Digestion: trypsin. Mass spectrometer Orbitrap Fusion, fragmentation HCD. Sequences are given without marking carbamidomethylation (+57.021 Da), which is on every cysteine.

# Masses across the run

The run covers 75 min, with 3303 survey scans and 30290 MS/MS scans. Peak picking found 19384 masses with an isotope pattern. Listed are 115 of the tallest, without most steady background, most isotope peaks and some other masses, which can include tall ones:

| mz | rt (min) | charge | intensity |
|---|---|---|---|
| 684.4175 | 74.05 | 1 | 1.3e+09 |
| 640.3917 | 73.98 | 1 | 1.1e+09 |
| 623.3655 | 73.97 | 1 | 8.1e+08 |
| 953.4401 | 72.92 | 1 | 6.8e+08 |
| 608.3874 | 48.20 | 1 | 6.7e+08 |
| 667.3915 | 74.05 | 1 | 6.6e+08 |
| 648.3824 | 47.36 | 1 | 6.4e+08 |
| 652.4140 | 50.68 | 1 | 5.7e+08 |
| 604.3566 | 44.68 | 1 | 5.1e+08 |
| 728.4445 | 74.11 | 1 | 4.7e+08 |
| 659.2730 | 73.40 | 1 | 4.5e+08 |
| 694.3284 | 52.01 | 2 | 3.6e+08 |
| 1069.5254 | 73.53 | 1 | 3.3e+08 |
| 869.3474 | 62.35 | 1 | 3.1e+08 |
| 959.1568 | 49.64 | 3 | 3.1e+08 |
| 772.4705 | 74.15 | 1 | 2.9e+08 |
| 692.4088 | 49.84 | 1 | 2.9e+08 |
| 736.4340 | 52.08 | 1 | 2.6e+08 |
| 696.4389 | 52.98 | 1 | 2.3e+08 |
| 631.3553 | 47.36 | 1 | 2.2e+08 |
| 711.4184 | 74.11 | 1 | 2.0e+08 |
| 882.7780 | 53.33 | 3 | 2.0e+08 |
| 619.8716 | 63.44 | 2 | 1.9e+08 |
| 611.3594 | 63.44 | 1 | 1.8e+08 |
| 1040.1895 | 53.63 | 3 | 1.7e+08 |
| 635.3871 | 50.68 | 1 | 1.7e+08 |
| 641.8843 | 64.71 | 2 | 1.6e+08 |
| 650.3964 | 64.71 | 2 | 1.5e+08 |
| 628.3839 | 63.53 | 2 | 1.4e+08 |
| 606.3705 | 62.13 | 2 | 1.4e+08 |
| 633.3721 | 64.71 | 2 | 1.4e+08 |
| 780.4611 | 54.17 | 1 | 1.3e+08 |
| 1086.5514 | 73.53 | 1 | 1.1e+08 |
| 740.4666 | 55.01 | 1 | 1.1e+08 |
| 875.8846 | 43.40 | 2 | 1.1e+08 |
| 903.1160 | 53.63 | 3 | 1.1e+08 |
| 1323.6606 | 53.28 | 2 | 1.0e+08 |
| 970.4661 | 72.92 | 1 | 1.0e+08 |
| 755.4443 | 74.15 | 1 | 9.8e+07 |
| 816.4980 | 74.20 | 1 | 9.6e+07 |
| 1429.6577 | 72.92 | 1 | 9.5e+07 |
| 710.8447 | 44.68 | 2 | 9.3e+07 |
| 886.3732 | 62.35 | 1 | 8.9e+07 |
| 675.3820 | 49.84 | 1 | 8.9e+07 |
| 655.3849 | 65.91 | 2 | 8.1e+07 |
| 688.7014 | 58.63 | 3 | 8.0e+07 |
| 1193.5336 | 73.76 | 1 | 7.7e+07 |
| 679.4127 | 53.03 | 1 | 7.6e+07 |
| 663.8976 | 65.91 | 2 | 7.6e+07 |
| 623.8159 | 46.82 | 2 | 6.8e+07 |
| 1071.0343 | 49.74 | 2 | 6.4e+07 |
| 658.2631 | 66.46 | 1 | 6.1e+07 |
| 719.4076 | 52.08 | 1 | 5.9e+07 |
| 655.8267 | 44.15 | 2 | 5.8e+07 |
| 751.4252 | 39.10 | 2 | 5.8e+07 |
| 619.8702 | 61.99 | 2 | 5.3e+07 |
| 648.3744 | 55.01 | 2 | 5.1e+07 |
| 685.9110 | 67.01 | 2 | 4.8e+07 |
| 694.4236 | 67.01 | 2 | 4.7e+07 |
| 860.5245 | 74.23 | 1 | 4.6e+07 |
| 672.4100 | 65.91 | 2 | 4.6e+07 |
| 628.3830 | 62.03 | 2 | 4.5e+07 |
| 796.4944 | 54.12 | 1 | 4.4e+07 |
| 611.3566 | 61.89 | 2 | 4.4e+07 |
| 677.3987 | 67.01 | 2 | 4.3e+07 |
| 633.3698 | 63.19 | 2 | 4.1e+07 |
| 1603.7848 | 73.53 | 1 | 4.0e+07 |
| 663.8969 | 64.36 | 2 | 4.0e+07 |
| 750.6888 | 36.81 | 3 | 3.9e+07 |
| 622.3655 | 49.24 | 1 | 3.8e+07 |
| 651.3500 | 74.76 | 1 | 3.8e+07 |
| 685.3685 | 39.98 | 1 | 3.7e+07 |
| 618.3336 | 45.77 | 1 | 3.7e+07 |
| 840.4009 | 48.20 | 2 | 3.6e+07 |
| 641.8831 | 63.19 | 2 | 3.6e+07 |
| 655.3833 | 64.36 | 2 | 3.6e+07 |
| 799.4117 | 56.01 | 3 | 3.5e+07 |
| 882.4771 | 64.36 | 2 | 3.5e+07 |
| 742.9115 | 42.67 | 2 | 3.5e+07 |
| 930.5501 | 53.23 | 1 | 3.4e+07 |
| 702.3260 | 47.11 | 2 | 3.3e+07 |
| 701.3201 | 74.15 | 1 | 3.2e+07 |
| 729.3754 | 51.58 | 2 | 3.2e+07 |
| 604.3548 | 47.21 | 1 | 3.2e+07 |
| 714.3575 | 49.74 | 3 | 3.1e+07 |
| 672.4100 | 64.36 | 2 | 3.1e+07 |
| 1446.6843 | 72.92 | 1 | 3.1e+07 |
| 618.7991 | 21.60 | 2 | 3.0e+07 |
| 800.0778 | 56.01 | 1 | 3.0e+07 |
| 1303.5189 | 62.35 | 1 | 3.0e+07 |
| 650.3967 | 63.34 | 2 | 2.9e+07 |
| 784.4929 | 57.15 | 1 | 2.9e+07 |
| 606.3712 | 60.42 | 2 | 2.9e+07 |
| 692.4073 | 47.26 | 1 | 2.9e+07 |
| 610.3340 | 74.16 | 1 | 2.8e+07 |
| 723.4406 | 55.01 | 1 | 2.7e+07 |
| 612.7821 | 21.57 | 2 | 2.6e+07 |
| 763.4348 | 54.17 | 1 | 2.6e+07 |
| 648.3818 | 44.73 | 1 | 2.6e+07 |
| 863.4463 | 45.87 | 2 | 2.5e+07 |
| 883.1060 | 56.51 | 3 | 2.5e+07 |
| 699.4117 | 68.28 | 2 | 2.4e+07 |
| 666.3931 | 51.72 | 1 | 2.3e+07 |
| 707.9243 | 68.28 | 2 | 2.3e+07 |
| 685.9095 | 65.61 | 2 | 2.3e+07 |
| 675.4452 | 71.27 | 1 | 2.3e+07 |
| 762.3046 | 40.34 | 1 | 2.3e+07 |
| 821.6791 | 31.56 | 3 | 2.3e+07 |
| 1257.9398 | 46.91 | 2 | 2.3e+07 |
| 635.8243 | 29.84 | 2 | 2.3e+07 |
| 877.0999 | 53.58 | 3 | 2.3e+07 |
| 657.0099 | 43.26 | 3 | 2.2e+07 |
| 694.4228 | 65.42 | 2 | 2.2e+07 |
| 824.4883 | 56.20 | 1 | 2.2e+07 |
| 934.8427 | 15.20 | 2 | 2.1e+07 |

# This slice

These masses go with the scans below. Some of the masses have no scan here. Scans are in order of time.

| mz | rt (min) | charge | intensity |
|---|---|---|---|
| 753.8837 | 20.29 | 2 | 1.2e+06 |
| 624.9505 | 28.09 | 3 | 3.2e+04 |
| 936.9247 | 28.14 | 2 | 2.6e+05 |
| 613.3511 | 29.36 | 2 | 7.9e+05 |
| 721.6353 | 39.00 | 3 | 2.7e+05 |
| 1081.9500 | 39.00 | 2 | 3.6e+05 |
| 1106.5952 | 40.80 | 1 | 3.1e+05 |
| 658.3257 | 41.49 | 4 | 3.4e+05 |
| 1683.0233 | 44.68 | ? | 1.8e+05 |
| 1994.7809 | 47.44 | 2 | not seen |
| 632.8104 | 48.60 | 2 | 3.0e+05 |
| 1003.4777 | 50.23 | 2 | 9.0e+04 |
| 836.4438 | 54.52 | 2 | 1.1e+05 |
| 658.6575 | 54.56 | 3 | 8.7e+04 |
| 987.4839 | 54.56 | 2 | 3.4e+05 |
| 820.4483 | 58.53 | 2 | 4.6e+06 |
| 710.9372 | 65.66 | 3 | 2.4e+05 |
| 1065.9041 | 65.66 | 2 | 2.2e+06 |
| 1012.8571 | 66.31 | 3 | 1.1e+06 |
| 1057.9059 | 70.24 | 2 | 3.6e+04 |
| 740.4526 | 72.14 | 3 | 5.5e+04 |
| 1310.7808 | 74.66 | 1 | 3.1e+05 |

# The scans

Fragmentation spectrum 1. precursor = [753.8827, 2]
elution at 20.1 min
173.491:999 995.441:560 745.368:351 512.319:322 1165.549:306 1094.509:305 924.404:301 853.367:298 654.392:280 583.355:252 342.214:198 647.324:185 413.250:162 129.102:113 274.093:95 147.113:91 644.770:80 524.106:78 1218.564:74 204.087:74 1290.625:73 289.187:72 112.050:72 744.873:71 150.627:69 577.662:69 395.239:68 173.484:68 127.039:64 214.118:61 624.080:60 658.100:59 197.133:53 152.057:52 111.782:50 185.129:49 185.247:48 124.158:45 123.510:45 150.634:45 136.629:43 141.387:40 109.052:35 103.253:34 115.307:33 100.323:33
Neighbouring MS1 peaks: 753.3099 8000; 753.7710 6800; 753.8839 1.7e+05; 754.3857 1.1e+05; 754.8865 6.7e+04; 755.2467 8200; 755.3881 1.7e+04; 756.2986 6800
Possible identities:
- VNKAVAAGNYDDAAK (confidence 99%)
Fragment annotation:
147.113 y1
289.187 y3
853.367 y8
924.404 y9
995.441 y10
1094.509 y11
1165.549 y12
647.324 y13++
214.118 b2
342.214 b3
413.250 b4
512.319 b5
583.355 b6
654.392 b7
1218.564 b12
129.102 y1-H2O
395.239 b4-H2O
744.873 p-H2O++
745.368 p-NH3++

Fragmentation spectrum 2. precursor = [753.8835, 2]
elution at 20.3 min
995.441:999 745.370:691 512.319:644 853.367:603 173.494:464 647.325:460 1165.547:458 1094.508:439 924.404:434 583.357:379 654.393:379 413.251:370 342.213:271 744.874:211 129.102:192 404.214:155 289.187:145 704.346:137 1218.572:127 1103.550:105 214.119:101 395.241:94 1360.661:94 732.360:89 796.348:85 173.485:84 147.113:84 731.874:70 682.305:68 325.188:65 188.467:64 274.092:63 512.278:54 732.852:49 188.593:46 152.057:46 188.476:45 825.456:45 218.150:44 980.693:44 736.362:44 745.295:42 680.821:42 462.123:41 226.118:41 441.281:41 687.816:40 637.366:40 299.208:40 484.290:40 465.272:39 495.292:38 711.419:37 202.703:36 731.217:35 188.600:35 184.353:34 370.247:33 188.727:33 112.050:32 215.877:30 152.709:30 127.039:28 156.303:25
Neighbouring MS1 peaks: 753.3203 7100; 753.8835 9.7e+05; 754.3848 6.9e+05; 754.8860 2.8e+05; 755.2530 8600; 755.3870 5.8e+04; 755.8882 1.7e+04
Same precursor as scan 1 and at about the same time. Shared peaks include that scan's y1, y3, y8, y9, y10, y11, y12 and y13++.
Possible identities:
- VNKAVAAGNYDDAAK (confidence 99%)
Fragment annotation:
147.113 y1
218.150 y2
289.187 y3
404.214 y4
682.305 y6
796.348 y7
853.367 y8
924.404 y9
995.441 y10
1094.508 y11
1165.547 y12
647.325 y13++
704.346 y14++
214.119 b2
342.213 b3
413.251 b4
512.319 b5
583.357 b6
654.393 b7
711.419 b8
825.456 b9
1103.550 b11
1218.572 b12
1360.661 b14
680.821 b14++
129.102 y1-H2O
325.188 b3-NH3
395.241 b4-H2O
495.292 b5-NH3
637.366 b7-NH3
744.874 p-H2O++
745.370 p-NH3++
299.208 int KAV
370.247 int KAVA

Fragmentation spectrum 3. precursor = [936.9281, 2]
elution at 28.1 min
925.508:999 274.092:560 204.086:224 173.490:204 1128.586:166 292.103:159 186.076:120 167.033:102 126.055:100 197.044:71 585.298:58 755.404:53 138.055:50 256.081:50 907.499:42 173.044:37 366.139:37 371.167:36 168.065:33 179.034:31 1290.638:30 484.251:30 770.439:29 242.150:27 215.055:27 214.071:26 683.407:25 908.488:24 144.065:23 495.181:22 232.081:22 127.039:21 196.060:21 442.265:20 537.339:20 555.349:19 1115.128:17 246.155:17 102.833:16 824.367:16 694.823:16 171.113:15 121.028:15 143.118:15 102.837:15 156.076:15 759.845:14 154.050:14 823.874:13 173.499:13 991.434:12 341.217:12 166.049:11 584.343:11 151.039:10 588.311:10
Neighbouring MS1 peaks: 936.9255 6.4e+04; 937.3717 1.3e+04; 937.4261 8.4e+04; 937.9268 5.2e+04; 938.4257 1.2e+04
Possible identities:
- AVAVTLQSH with O-linked sugar of composition HexNAc1Hex1NeuAc2 (+947.323 Da); the site is not settled (confidence 90%)
Fragment annotation:
156.076 y1
371.167 y3
484.251 y4
585.298 y5
755.404 y7
171.113 b2
242.150 b3
341.217 b4
442.265 b5
555.349 b6
683.407 b7
770.439 b8
537.339 b6-H2O
143.118 a2
138.055 oxonium HexNAc fragment
144.065 oxonium HexNAc fragment
168.065 oxonium HexNAc-2H2O
186.076 oxonium HexNAc-H2O
204.086 oxonium HexNAc
274.092 oxonium NeuAc-H2O
292.103 oxonium NeuAc
366.139 oxonium HexHexNAc
925.508 Y0
1128.586 Y1

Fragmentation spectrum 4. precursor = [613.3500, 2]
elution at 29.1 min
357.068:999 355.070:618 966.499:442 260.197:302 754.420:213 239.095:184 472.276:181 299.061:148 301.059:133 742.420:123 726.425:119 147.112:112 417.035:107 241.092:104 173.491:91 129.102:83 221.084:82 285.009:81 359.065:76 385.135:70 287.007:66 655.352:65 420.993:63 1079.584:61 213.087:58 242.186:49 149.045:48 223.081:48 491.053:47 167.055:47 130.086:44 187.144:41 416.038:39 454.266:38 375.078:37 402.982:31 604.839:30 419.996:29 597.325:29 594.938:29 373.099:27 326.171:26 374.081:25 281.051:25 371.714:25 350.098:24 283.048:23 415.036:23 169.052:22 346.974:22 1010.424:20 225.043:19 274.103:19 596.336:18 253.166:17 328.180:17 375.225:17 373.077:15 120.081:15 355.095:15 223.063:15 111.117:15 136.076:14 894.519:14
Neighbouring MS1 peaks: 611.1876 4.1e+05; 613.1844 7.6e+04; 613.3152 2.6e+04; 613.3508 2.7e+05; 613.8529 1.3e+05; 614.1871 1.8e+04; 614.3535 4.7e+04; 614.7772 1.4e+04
Possible identities:
- LREQQVPDLK (confidence 99%)
Fragment annotation:
147.112 y1
260.197 y2
375.225 y3
472.276 y4
655.352 b5
328.180 b5++
754.420 b6
966.499 b8
1079.584 b9
129.102 y1-H2O
130.086 y1-NH3
242.186 y2-H2O
454.266 y4-H2O
253.166 b2-NH3
726.425 a6
604.839 p-NH3++
326.171 int PDL

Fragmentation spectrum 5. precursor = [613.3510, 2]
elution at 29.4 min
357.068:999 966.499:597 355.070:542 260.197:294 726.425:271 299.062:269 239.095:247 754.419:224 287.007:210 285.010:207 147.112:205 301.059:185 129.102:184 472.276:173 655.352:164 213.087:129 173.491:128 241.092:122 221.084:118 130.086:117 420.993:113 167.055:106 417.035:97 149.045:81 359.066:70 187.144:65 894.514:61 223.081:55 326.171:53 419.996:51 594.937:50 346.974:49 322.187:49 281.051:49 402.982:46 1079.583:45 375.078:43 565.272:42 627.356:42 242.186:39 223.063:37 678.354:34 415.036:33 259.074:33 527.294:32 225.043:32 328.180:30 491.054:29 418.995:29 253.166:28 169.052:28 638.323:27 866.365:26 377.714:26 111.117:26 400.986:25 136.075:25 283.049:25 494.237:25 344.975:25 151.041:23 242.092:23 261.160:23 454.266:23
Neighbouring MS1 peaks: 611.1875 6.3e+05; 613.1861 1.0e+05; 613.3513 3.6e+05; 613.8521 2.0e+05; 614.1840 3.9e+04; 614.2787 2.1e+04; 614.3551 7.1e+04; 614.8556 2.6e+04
The same precursor as scan 4 and at about the same time. Shared peaks include scan 4's b5, b5++, b6, b8, b9, y1, y2 and y4.
Possible identities:
- LREQQVPDLK (confidence 99%)
Fragment annotation:
147.112 y1
260.197 y2
472.276 y4
527.294 b4
655.352 b5
328.180 b5++
754.419 b6
377.714 b6++
966.499 b8
1079.583 b9
129.102 y1-H2O
130.086 y1-NH3
242.186 y2-H2O
454.266 y4-H2O
253.166 b2-NH3
638.323 b5-NH3
627.356 a5
726.425 a6
326.171 int PDL

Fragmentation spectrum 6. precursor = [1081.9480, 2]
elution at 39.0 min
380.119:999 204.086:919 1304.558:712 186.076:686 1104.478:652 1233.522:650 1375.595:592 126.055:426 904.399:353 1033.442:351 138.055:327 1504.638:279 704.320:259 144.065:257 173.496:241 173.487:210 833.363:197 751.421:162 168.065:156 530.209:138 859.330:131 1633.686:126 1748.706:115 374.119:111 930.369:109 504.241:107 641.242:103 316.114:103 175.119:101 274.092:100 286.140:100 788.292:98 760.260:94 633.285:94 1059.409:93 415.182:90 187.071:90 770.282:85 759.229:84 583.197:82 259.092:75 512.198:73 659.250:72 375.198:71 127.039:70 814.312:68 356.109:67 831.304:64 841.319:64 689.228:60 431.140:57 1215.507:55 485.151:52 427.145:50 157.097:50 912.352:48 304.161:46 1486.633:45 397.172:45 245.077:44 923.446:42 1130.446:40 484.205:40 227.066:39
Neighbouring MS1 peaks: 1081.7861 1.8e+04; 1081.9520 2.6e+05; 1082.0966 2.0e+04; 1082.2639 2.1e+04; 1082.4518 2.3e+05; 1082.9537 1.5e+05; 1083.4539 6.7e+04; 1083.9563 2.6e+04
Possible identities:
- VGEEDEEAAEAEAEAEEAER (confidence 99%)
Fragment annotation:
175.119 y1
304.161 y2
375.198 y3
504.241 y4
633.285 y5
704.320 y6
833.363 y7
904.399 y8
1033.442 y9
1104.478 y10
1233.522 y11
1304.558 y12
1375.595 y13
1504.638 y14
1633.686 y15
1748.706 y16
157.097 b2
286.140 b3
415.182 b4
530.209 b5
659.250 b6
788.292 b7
859.330 b8
930.369 b9
1059.409 b10
1130.446 b11
1215.507 y11-H2O
1486.633 y14-H2O
397.172 b4-H2O
512.198 b5-H2O
641.242 b6-H2O
770.282 b7-H2O
841.319 b8-H2O
912.352 b9-H2O
187.071 int GE
227.066 int ED-H2O
245.077 int ED
259.092 int EE
316.114 int GEE
356.109 int EED-H2O
374.119 int EED
431.140 int GEED

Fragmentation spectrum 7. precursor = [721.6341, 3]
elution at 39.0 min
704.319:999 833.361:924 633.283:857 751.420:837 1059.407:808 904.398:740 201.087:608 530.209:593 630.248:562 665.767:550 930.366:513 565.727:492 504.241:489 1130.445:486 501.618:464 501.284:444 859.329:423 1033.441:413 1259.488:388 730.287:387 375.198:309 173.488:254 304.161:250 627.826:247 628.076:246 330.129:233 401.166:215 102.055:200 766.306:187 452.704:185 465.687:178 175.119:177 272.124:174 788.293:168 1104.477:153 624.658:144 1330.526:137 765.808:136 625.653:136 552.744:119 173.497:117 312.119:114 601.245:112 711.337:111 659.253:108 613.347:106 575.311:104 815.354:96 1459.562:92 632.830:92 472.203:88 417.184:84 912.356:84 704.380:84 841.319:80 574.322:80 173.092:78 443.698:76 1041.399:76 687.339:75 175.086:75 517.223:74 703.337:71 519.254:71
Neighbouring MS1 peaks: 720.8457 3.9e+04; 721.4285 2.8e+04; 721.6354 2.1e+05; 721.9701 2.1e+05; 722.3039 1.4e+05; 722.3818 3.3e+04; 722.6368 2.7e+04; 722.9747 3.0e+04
The same neutral mass as scan 6, at another charge and at about the same time. Recurring here: scan 6's y3, y4, y5, y6, y7, y8, y9 and y10.
Possible identities:
- VGEEDEEAAEAEAEAEEAER (confidence 98%)
Fragment annotation:
175.119 y1
304.161 y2
375.198 y3
504.241 y4
633.283 y5
704.319 y6
833.361 y7
417.184 y7++
904.398 y8
452.704 y8++
1033.441 y9
517.223 y9++
1104.477 y10
552.744 y10++
530.209 b5
659.253 b6
788.293 b7
859.329 b8
930.366 b9
1059.407 b10
1130.445 b11
1259.488 b12
1330.526 b13
1459.562 b14
815.354 y7-H2O
443.698 y8-H2O++
841.319 b8-H2O
912.356 b9-H2O
1041.399 b10-H2O
173.092 int EA-CO
201.087 int EA
272.124 int EAA
312.119 int EEA-H2O
330.129 int EEA
401.166 int EEAA
102.055 immonium E

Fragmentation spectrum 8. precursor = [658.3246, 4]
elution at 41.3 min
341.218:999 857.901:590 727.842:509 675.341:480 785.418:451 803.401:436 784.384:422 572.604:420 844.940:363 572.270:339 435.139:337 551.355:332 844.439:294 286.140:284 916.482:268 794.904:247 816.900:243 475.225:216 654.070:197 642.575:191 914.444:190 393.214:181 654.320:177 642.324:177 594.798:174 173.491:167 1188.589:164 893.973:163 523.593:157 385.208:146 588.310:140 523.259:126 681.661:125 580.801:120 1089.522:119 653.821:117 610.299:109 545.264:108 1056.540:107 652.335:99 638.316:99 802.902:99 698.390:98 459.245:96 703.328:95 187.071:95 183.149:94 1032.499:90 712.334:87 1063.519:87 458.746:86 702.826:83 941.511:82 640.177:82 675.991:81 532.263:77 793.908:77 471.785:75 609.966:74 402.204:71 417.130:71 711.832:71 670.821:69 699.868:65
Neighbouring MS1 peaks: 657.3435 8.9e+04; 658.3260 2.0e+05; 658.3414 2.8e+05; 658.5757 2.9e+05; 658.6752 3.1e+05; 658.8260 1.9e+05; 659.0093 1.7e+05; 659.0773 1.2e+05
Possible identities:
- NRVYTTYRDGNNLM[Oxidation]IQSLNADR (confidence 90%)
Fragment annotation:
475.225 y4
588.310 y5
675.341 y6
803.401 y7
402.204 y7++
916.482 y8
458.746 y8++
1063.519 y9
532.263 y9++
670.821 b11++
727.842 b12++
784.384 b13++
523.259 b13+++
857.901 b14++
572.270 b14+++
914.444 b15++
609.966 b15+++
681.661 b17+++
642.324 p-CH4SO++++
653.821 p-H2O++++
654.070 p-NH3++++
459.245 y8++ M+1
523.593 b13+++ M+1
572.604 b14+++ M+1
610.299 b15+++ M+1
642.575 p-CH4SO++++ M+1
654.320 p-NH3++++ M+1

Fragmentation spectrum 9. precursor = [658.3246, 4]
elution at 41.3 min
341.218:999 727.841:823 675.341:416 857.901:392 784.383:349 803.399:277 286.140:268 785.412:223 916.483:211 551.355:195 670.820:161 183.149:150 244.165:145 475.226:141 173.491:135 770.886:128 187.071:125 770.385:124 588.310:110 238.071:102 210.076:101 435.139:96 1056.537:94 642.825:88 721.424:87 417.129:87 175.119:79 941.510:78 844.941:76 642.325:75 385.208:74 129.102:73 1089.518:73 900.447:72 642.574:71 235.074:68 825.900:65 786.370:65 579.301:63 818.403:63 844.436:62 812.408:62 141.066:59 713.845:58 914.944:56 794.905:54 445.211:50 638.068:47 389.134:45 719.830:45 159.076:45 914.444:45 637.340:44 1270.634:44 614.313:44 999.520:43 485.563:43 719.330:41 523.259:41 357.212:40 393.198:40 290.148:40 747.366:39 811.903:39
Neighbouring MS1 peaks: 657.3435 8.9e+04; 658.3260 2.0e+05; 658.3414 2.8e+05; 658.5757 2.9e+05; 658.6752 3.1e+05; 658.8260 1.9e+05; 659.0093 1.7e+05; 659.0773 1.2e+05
The same precursor as scan 8 and at about the same time. Recurring here: that scan's b13+++, b14++, b15++, y4, y5, y6, y7 and y8.
Possible identities:
- NRVYTTYRDGNNLM[Oxidation]IQSLNADR (confidence 90%)
Fragment annotation:
175.119 y1
290.148 y2
475.226 y4
588.310 y5
675.341 y6
803.399 y7
916.483 y8
670.820 b11++
727.841 b12++
485.563 b12+++
784.383 b13++
523.259 b13+++
857.901 b14++
914.444 b15++
786.370 y7-NH3
393.198 y7-H2O++
999.520 y9-CH4SO
719.330 b12-NH3++
642.325 p-CH4SO++++
159.076 int AD-CO
187.071 int AD
642.574 p-CH4SO++++ M+1
642.825 p-CH4SO++++ M+2
719.830 b12-NH3++ M+1
914.944 b15++ M+1

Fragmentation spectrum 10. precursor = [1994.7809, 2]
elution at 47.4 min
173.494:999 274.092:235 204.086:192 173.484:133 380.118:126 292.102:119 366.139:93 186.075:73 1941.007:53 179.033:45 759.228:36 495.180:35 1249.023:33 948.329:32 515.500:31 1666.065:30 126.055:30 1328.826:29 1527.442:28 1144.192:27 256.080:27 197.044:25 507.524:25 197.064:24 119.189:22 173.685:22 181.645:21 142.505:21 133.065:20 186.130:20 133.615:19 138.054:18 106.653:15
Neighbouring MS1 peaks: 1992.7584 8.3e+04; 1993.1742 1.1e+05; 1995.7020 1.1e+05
Possible identities: no peptide assigned

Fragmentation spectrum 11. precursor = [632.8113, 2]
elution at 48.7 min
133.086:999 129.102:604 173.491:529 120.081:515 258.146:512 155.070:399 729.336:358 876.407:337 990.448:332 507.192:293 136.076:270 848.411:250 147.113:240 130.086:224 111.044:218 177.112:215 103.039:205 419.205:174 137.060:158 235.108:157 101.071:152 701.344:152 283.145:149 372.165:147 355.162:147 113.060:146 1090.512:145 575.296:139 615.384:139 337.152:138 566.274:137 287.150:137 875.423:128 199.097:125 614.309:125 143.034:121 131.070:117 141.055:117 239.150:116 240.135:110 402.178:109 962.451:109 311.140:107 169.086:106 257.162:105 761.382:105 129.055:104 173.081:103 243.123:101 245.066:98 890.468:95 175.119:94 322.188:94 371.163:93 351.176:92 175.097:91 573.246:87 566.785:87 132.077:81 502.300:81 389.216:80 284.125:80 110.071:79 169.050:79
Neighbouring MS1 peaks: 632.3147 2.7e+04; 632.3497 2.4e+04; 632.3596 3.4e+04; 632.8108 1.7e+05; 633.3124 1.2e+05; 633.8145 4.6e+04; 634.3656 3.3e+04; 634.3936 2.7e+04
Possible identities:
- DFRFYFNQK (confidence 95%)
Fragment annotation:
147.113 y1
389.216 y3
575.296 y8++
419.205 b3
566.274 b4
729.336 b5
876.407 b6
990.448 b7
129.102 y1-H2O
130.086 y1-NH3
257.162 y2-H2O
258.146 y2-NH3
566.785 y8-NH3++
402.178 b3-NH3
235.108 a2
701.344 a5
848.411 a6
962.451 a7
614.309 int FRFY
101.071 immonium Q
120.081 immonium F
136.076 immonium Y

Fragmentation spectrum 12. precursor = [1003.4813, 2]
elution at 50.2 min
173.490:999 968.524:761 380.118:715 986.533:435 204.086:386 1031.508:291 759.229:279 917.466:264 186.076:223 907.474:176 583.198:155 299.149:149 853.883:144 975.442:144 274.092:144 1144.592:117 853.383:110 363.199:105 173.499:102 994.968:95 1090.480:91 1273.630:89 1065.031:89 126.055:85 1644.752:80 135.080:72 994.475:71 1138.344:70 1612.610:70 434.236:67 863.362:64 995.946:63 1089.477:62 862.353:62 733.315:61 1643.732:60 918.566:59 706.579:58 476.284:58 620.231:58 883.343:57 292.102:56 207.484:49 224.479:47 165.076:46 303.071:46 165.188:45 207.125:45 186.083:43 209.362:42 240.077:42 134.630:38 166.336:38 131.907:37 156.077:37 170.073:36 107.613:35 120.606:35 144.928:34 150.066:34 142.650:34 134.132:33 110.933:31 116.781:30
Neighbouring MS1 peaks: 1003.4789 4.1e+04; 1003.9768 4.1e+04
Possible identities:
- DTANW[Dioxidation]LEINPDTGAISTR (confidence 35%)
Fragment annotation:
363.199 y3
476.284 y4
917.466 y9
1031.508 y10
1144.592 y11
1273.630 y12
620.231 b5
733.315 b6
862.353 b7
975.442 b8
1089.477 b9
1643.732 b15
994.475 p-H2O++
994.968 p-NH3++
863.362 b7 M+1

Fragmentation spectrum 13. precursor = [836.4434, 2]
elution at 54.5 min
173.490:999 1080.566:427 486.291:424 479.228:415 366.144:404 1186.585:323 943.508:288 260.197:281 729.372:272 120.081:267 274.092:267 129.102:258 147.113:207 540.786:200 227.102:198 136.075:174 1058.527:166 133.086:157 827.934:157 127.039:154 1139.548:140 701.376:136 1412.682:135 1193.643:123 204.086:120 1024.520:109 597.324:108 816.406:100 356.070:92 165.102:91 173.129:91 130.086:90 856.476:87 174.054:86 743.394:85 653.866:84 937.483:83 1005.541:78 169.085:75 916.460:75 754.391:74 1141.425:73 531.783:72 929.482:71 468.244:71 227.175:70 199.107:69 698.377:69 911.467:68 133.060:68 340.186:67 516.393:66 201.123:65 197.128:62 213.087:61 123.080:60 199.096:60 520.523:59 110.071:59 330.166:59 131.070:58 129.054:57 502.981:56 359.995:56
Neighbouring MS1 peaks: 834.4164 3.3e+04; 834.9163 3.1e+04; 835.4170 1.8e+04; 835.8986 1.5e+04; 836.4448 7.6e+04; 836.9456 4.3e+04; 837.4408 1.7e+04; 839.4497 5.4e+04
Possible identities:
- FW[Dioxidation]LLHSIEQPEIK (confidence 90%)
Fragment annotation:
147.113 y1
260.197 y2
486.291 y4
743.394 y6
856.476 y7
943.508 y8
1080.566 y9
540.786 y9++
1193.643 y10
597.324 y10++
653.866 y11++
366.144 b2
479.228 b3
729.372 b5
816.406 b6
929.482 b7
1058.527 b8
1186.585 b9
1412.682 b11
129.102 y1-H2O
130.086 y1-NH3
531.783 y9-H2O++
911.467 b7-H2O
701.376 a5
173.129 int SI-CO
199.107 int PE-CO
201.123 int SI
227.102 int PE
227.175 int LL
330.166 int SIE
340.186 int PEI
468.244 int IEQP
110.071 immonium H
120.081 immonium F

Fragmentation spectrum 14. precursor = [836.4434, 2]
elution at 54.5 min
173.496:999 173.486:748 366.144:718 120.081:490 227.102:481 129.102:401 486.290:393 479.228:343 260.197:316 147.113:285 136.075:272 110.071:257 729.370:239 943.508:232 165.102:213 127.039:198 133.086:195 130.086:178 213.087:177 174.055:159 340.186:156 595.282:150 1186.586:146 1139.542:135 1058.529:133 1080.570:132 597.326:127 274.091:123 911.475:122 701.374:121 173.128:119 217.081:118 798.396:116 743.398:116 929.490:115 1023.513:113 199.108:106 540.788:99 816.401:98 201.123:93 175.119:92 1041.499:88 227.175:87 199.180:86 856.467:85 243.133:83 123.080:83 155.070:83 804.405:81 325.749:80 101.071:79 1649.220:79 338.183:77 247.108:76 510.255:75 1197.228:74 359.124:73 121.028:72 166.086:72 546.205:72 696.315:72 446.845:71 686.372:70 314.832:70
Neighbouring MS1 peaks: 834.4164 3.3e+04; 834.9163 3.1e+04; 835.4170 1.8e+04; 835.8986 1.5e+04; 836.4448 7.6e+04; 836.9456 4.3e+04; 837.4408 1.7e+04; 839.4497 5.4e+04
The same precursor as scan 13 and at about the same time. Shared peaks include that scan's y2, y4, y6, y7, y8, y9, y9++ and y10++.
Possible identities:
- FW[Dioxidation]LLHSIEQPEIK (confidence 90%)
Fragment annotation:
147.113 y1
260.197 y2
486.290 y4
743.398 y6
856.467 y7
943.508 y8
1080.570 y9
540.788 y9++
597.326 y10++
366.144 b2
479.228 b3
729.370 b5
816.401 b6
929.490 b7
1058.529 b8
1186.586 b9
129.102 y1-H2O
130.086 y1-NH3
798.396 b6-H2O
911.475 b7-H2O
701.374 a5
173.128 int SI-CO
199.108 int PE-CO
199.180 int LL-CO
201.123 int SI
227.102 int PE
227.175 int LL
243.133 int IE
338.183 int LHS
340.186 int PEI
101.071 immonium Q
110.071 immonium H
120.081 immonium F

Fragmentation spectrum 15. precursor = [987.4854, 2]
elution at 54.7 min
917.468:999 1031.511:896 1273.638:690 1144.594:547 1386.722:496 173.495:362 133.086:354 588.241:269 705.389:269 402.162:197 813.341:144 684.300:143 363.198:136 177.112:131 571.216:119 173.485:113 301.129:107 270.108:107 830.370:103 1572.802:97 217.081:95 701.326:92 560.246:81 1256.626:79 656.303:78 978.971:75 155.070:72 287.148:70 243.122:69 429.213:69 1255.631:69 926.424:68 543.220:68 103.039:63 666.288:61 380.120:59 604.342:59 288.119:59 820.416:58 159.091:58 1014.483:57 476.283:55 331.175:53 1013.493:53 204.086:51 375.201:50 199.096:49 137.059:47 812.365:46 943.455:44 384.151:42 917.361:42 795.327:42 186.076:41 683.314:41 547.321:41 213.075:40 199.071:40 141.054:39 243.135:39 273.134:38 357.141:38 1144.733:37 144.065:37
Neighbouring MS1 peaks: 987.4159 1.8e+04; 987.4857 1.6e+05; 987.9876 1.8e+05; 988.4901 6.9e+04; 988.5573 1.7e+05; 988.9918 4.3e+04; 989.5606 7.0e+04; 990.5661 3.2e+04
Possible identities:
- DTANWLEINPDTGAISTR (confidence 99%)
Fragment annotation:
363.198 y3
476.283 y4
547.321 y5
604.342 y6
705.389 y7
820.416 y8
917.468 y9
1031.511 y10
1144.594 y11
1273.638 y12
1386.722 y13
1572.802 y14
217.081 b2
288.119 b3
402.162 b4
588.241 b5
701.326 b6
830.370 b7
943.455 b8
1013.493 y10-H2O
1014.483 y10-NH3
1255.631 y12-H2O
199.071 b2-H2O
270.108 b3-H2O
384.151 b4-H2O
571.216 b5-NH3
683.314 b6-H2O
684.300 b6-NH3
812.365 b7-H2O
813.341 b7-NH3
926.424 b8-NH3
560.246 a5
978.971 p-NH3++
243.135 int LE
273.134 int NW-CO
301.129 int NW
429.213 int WLE
159.091 immonium W
1256.626 y12-H2O M+1

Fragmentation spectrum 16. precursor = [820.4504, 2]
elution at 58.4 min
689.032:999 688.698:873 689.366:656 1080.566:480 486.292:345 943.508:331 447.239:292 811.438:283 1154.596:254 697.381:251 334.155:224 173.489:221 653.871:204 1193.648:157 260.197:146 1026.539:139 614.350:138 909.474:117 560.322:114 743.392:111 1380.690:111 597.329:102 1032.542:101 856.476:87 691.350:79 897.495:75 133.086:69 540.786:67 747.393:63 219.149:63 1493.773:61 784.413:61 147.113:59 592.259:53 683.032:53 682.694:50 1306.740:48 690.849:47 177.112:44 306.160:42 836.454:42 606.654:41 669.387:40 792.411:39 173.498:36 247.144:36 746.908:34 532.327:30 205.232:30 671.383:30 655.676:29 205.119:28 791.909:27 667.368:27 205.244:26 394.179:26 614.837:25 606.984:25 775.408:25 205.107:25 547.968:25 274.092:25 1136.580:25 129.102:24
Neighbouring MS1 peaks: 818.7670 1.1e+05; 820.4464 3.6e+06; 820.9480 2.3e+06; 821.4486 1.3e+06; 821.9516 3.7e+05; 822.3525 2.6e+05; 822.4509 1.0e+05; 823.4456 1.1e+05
Relative to scan 13, this peptide measures about 31.99 Da lighter. The peaks in common include that scan's y6, y7, y8, y9, y9++, y10, y10++ and y11++. Moved by the same mass: that scan's b2 to 334.155, b3 to 447.239, b5 to 697.381, b6 to 784.413, b7 to 897.495.
Possible identities:
- FWLLHSIEQPEIK (confidence 99%)
Fragment annotation:
147.113 y1
260.197 y2
486.292 y4
614.350 y5
743.392 y6
856.476 y7
943.508 y8
1080.566 y9
540.786 y9++
1193.648 y10
597.329 y10++
1306.740 y11
653.871 y11++
746.908 y12++
334.155 b2
447.239 b3
560.322 b4
697.381 b5
784.413 b6
897.495 b7
1026.539 b8
1154.596 b9
1380.690 b11
690.849 b11++
1493.773 b12
747.393 b12++
129.102 y1-H2O
1136.580 b9-H2O
306.160 a2
532.327 a4
669.387 a5
811.438 p-H2O++
691.350 b11++ M+1

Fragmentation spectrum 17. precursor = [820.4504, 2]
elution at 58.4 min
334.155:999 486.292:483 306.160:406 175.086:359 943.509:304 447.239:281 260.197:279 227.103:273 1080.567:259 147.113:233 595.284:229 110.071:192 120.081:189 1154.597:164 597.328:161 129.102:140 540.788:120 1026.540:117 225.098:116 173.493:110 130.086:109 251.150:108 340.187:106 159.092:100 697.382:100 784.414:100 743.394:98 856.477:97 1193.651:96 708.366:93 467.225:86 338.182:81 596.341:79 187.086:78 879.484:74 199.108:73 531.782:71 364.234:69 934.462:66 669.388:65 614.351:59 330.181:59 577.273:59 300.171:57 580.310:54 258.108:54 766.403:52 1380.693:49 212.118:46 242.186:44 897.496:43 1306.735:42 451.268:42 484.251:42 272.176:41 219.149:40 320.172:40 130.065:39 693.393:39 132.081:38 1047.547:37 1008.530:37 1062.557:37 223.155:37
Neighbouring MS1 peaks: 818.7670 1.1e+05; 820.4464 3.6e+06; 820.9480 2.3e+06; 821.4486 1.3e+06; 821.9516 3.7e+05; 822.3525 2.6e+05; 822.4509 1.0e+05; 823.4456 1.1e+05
The same precursor as scan 16 and at about the same time. Shared peaks include that scan's y6, y7, y8, y9, y9++, y10, y10++ and y11.
Possible identities:
- FWLLHSIEQPEIK (confidence 99%)
Fragment annotation:
147.113 y1
260.197 y2
486.292 y4
614.351 y5
743.394 y6
856.477 y7
943.509 y8
1080.567 y9
540.788 y9++
1193.651 y10
597.328 y10++
1306.735 y11
334.155 b2
447.239 b3
697.382 b5
784.414 b6
897.496 b7
1026.540 b8
1154.597 b9
1380.693 b11
129.102 y1-H2O
130.086 y1-NH3
242.186 y2-H2O
596.341 y5-H2O
1062.557 y9-H2O
531.782 y9-H2O++
766.403 b6-H2O
879.484 b7-H2O
1008.530 b8-H2O
306.160 a2
669.388 a5
199.108 int PE-CO
223.155 int LH-CO
225.098 int HS
227.103 int PE
251.150 int LH
258.108 int EQ
272.176 int WL-CO
300.171 int WL
320.172 int LHS-H2O
338.182 int LHS
340.187 int PEI
364.234 int LLH
451.268 int LLHS
467.225 int HSIE
110.071 immonium H
120.081 immonium F
159.092 immonium W

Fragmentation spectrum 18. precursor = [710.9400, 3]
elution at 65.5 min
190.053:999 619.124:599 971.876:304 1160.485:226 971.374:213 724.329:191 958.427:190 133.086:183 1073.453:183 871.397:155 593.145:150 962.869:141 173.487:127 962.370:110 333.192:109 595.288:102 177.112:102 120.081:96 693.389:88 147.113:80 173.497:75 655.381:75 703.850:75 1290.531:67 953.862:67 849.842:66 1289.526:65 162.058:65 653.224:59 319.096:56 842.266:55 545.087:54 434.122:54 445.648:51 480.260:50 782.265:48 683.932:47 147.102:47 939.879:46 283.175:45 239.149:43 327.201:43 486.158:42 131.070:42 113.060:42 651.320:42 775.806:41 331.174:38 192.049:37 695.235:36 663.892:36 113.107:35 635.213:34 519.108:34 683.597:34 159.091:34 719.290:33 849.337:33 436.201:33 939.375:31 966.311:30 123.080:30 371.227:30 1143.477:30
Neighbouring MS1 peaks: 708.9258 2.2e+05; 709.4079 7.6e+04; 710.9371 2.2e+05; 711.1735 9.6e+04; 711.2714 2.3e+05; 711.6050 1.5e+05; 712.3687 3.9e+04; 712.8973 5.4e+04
Possible identities:
- [Acetyl]-M[Oxidation]EDFNM[Oxidation]ESDSFEDFWK (confidence 99%)
Fragment annotation:
147.113 y1
333.192 y2
480.260 y3
595.288 y4
724.329 y5
871.397 y6
436.201 y6++
958.427 y7
1073.453 y8
1160.485 y9
1289.526 y10
775.806 y12++
849.337 y13++
971.374 y15++
190.053 b1
319.096 b2
434.122 b3
695.235 b5
842.266 b6
939.375 y15-CH4SO++
962.370 y15-H2O++
962.869 y15-NH3++
162.058 a1
120.081 immonium F
159.091 immonium W
849.842 y13++ M+1
939.879 y15-CH4SO++ M+1
971.876 y15++ M+1
1290.531 y10 M+1

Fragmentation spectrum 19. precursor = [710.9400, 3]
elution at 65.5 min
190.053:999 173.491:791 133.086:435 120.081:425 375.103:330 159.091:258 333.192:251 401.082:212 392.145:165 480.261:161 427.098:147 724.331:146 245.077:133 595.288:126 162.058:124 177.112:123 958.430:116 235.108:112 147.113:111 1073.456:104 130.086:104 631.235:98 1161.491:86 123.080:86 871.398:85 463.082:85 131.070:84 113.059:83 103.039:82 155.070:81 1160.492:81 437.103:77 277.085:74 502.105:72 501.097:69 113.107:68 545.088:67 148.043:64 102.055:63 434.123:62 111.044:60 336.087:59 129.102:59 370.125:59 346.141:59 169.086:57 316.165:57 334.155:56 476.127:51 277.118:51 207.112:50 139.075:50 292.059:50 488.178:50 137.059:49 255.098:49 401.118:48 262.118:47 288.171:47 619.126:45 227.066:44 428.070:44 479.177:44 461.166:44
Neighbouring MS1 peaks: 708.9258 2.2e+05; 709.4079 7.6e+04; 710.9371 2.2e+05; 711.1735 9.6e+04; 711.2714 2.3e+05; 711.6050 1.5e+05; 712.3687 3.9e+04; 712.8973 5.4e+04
The same precursor as scan 18 and at about the same time. The peaks in common include scan 18's y2, y3, y4, y5, y6, y7, y8 and y9.
Possible identities:
- [Acetyl]-M[Oxidation]EDFNM[Oxidation]ESDSFEDFWK (confidence 99%)
Fragment annotation:
147.113 y1
333.192 y2
480.261 y3
595.288 y4
724.331 y5
871.398 y6
958.430 y7
1073.456 y8
1160.492 y9
190.053 b1
434.123 b3
129.102 y1-H2O
130.086 y1-NH3
316.165 y2-NH3
255.098 b2-CH4SO
370.125 b3-CH4SO
631.235 b5-CH4SO
162.058 a1
392.145 int EDF
479.177 int DSFE
102.055 immonium E
120.081 immonium F
159.091 immonium W
1161.491 y9 M+1

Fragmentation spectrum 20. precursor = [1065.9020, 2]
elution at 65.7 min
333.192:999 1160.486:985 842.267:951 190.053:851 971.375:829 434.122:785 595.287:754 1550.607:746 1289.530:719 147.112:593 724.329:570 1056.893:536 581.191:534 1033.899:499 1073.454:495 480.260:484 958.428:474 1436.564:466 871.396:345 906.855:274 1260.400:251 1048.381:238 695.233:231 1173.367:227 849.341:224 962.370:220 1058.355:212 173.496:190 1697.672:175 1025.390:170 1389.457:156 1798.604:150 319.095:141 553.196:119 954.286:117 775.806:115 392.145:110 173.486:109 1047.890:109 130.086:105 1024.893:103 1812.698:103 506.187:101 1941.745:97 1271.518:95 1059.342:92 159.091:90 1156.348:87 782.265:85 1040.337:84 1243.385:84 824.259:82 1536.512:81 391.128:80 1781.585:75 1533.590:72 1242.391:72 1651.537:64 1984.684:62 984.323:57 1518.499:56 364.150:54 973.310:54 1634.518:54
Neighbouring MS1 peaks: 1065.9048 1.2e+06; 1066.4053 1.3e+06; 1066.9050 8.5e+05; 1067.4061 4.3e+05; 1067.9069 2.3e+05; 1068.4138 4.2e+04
Same neutral mass as scan 18, in a different charge state and at about the same time. Recurring here: scan 18's y6, y7, y8, y9, y10, y12++, y13++ and y15++.
Possible identities:
- [Acetyl]-M[Oxidation]EDFNM[Oxidation]ESDSFEDFWK (confidence 99%)
Fragment annotation:
147.112 y1
333.192 y2
480.260 y3
595.287 y4
724.329 y5
871.396 y6
958.428 y7
1073.454 y8
1160.486 y9
1289.530 y10
1436.564 y11
1550.607 y12
775.806 y12++
1697.672 y13
849.341 y13++
1812.698 y14
906.855 y14++
1941.745 y15
971.375 y15++
190.053 b1
319.095 b2
434.122 b3
581.191 b4
695.233 b5
842.267 b6
1173.367 b9
1260.400 b10
1536.512 b12
1651.537 b13
1798.604 b14
1984.684 b15
130.086 y1-NH3
1271.518 y10-H2O
1533.590 y12-NH3
962.370 y15-H2O++
824.259 b6-H2O
954.286 b7-NH3
1040.337 b8-H2O
1156.348 b9-NH3
1242.391 b10-H2O
1243.385 b10-NH3
1389.457 b11-H2O
1518.499 b12-H2O
1634.518 b13-NH3
1781.585 b14-NH3
553.196 a4
1033.899 p-CH4SO++
1056.893 p-H2O++
364.150 int SFE
391.128 int NM[Oxidation]E
392.145 int EDF
506.187 int EDFN
159.091 immonium W

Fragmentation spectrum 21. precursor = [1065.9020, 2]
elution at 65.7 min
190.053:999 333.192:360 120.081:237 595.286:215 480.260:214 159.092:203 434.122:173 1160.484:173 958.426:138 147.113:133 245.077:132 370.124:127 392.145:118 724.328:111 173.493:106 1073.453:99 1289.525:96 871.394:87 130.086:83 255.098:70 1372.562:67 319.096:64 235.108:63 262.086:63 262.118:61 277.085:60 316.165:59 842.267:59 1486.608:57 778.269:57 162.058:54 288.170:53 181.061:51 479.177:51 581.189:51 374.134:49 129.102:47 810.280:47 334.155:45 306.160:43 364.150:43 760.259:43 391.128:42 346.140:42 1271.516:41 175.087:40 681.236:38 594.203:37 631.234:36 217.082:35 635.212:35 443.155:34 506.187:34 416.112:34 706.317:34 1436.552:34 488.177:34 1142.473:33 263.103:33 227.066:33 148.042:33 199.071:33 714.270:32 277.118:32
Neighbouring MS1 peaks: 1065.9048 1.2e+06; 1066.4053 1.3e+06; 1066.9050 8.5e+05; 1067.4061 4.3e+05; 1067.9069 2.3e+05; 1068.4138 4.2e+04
Same precursor as scan 20 and at about the same time. The peaks in common include that scan's y4, y5, y6, y7, y8, y9, y10 and y11.
Possible identities:
- [Acetyl]-M[Oxidation]EDFNM[Oxidation]ESDSFEDFWK (confidence 99%)
Fragment annotation:
147.113 y1
333.192 y2
480.260 y3
595.286 y4
724.328 y5
871.394 y6
958.426 y7
1073.453 y8
1160.484 y9
1289.525 y10
1436.552 y11
190.053 b1
319.096 b2
434.122 b3
581.189 b4
842.267 b6
129.102 y1-H2O
130.086 y1-NH3
316.165 y2-NH3
706.317 y5-H2O
1142.473 y9-H2O
1271.516 y10-H2O
1372.562 y11-CH4SO
1486.608 y12-CH4SO
255.098 b2-CH4SO
370.124 b3-CH4SO
416.112 b3-H2O
631.234 b5-CH4SO
778.269 b6-CH4SO
162.058 a1
199.071 int ES-H2O
217.082 int ES
227.066 int ED-H2O
235.108 int SF
245.077 int ED
262.086 int NM[Oxidation]
262.118 int FN
263.103 int DF
277.085 int M[Oxidation]E
277.118 int FE
306.160 int FW-CO
334.155 int FW
346.140 int SFE-H2O
364.150 int SFE
374.134 int EDF-H2O
391.128 int NM[Oxidation]E
392.145 int EDF
479.177 int DSFE
506.187 int EDFN
120.081 immonium F
159.092 immonium W

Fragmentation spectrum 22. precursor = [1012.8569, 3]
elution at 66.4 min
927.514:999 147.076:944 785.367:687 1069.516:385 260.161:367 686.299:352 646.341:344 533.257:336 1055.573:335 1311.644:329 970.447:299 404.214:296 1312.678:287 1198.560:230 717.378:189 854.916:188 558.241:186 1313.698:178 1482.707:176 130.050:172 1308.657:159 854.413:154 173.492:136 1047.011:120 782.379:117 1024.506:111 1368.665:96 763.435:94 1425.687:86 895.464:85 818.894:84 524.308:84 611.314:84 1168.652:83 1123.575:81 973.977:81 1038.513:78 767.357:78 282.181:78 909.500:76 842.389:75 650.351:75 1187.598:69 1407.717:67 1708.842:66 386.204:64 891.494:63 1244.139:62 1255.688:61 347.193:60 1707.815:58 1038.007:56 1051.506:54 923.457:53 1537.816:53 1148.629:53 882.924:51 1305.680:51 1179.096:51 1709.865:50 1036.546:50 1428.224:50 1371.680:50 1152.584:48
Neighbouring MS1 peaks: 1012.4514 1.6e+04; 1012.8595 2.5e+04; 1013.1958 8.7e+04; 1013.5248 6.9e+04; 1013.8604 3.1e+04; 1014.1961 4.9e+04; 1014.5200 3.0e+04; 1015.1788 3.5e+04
Possible identities:
- VPSEGAYDIILPRATANSQVM[Oxidation]GSANSTLR with an M+2 precursor (confidence 40%)
Fragment annotation:
1051.506 y10
1311.644 y25++
1187.598 b23++
1179.096 b23-NH3++

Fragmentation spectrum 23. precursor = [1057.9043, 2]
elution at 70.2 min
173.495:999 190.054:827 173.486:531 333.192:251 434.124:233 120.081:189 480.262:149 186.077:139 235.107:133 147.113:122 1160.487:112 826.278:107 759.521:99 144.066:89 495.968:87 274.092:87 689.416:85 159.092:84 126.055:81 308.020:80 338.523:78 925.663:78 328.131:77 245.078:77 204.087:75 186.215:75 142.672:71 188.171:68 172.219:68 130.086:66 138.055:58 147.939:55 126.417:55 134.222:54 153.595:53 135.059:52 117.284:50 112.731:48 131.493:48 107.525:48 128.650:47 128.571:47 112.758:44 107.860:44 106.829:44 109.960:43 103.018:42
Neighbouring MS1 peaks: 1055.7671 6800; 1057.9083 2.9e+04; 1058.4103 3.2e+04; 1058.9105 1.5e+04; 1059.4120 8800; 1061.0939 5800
Against scan 20, the neutral mass is about 16.00 Da lighter. Shared peaks include scan 20's b1, b3, y1, y2, y3 and y9. Shifted by that mass: that scan's b6 to 826.278.
Possible identities:
- [Acetyl]-M[Oxidation]EDFNMESDSFEDFWK (confidence 90%)
Fragment annotation:
147.113 y1
333.192 y2
480.262 y3
1160.487 y9
190.054 b1
434.124 b3
826.278 b6
130.086 y1-NH3
120.081 immonium F
159.092 immonium W

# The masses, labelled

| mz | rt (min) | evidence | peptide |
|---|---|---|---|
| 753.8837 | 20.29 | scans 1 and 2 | VNKAVAAGNYDDAAK |
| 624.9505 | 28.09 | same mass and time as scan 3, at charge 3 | AVAVTLQSH and O-linked sugar of composition HexNAc1Hex1NeuAc2 (+947.323 Da), position not fixed by the fragments |
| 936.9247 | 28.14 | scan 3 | AVAVTLQSH, carrying O-linked sugar of composition HexNAc1Hex1NeuAc2 (+947.323 Da) at an undetermined site |
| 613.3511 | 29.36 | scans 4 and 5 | LREQQVPDLK |
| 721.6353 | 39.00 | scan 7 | VGEEDEEAAEAEAEAEEAER |
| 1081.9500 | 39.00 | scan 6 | VGEEDEEAAEAEAEAEEAER |
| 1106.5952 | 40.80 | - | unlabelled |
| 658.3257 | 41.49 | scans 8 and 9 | NRVYTTYRDGNNLM[Oxidation]IQSLNADR |
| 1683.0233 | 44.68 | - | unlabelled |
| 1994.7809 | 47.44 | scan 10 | unlabelled |
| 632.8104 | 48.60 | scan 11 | DFRFYFNQK |
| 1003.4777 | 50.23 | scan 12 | DTANW[Dioxidation]LEINPDTGAISTR (only a guess) |
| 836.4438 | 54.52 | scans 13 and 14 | FW[Dioxidation]LLHSIEQPEIK |
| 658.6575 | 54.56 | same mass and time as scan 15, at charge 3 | DTANWLEINPDTGAISTR |
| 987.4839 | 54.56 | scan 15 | DTANWLEINPDTGAISTR |
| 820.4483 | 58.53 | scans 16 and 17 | FWLLHSIEQPEIK |
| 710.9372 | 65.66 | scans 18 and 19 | [Acetyl]-M[Oxidation]EDFNM[Oxidation]ESDSFEDFWK |
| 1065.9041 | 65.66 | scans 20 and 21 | [Acetyl]-M[Oxidation]EDFNM[Oxidation]ESDSFEDFWK |
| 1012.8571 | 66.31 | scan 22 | VPSEGAYDIILPRATANSQVM[Oxidation]GSANSTLR with an M+2 precursor (only a guess) |
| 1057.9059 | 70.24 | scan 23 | [Acetyl]-M[Oxidation]EDFNMESDSFEDFWK |
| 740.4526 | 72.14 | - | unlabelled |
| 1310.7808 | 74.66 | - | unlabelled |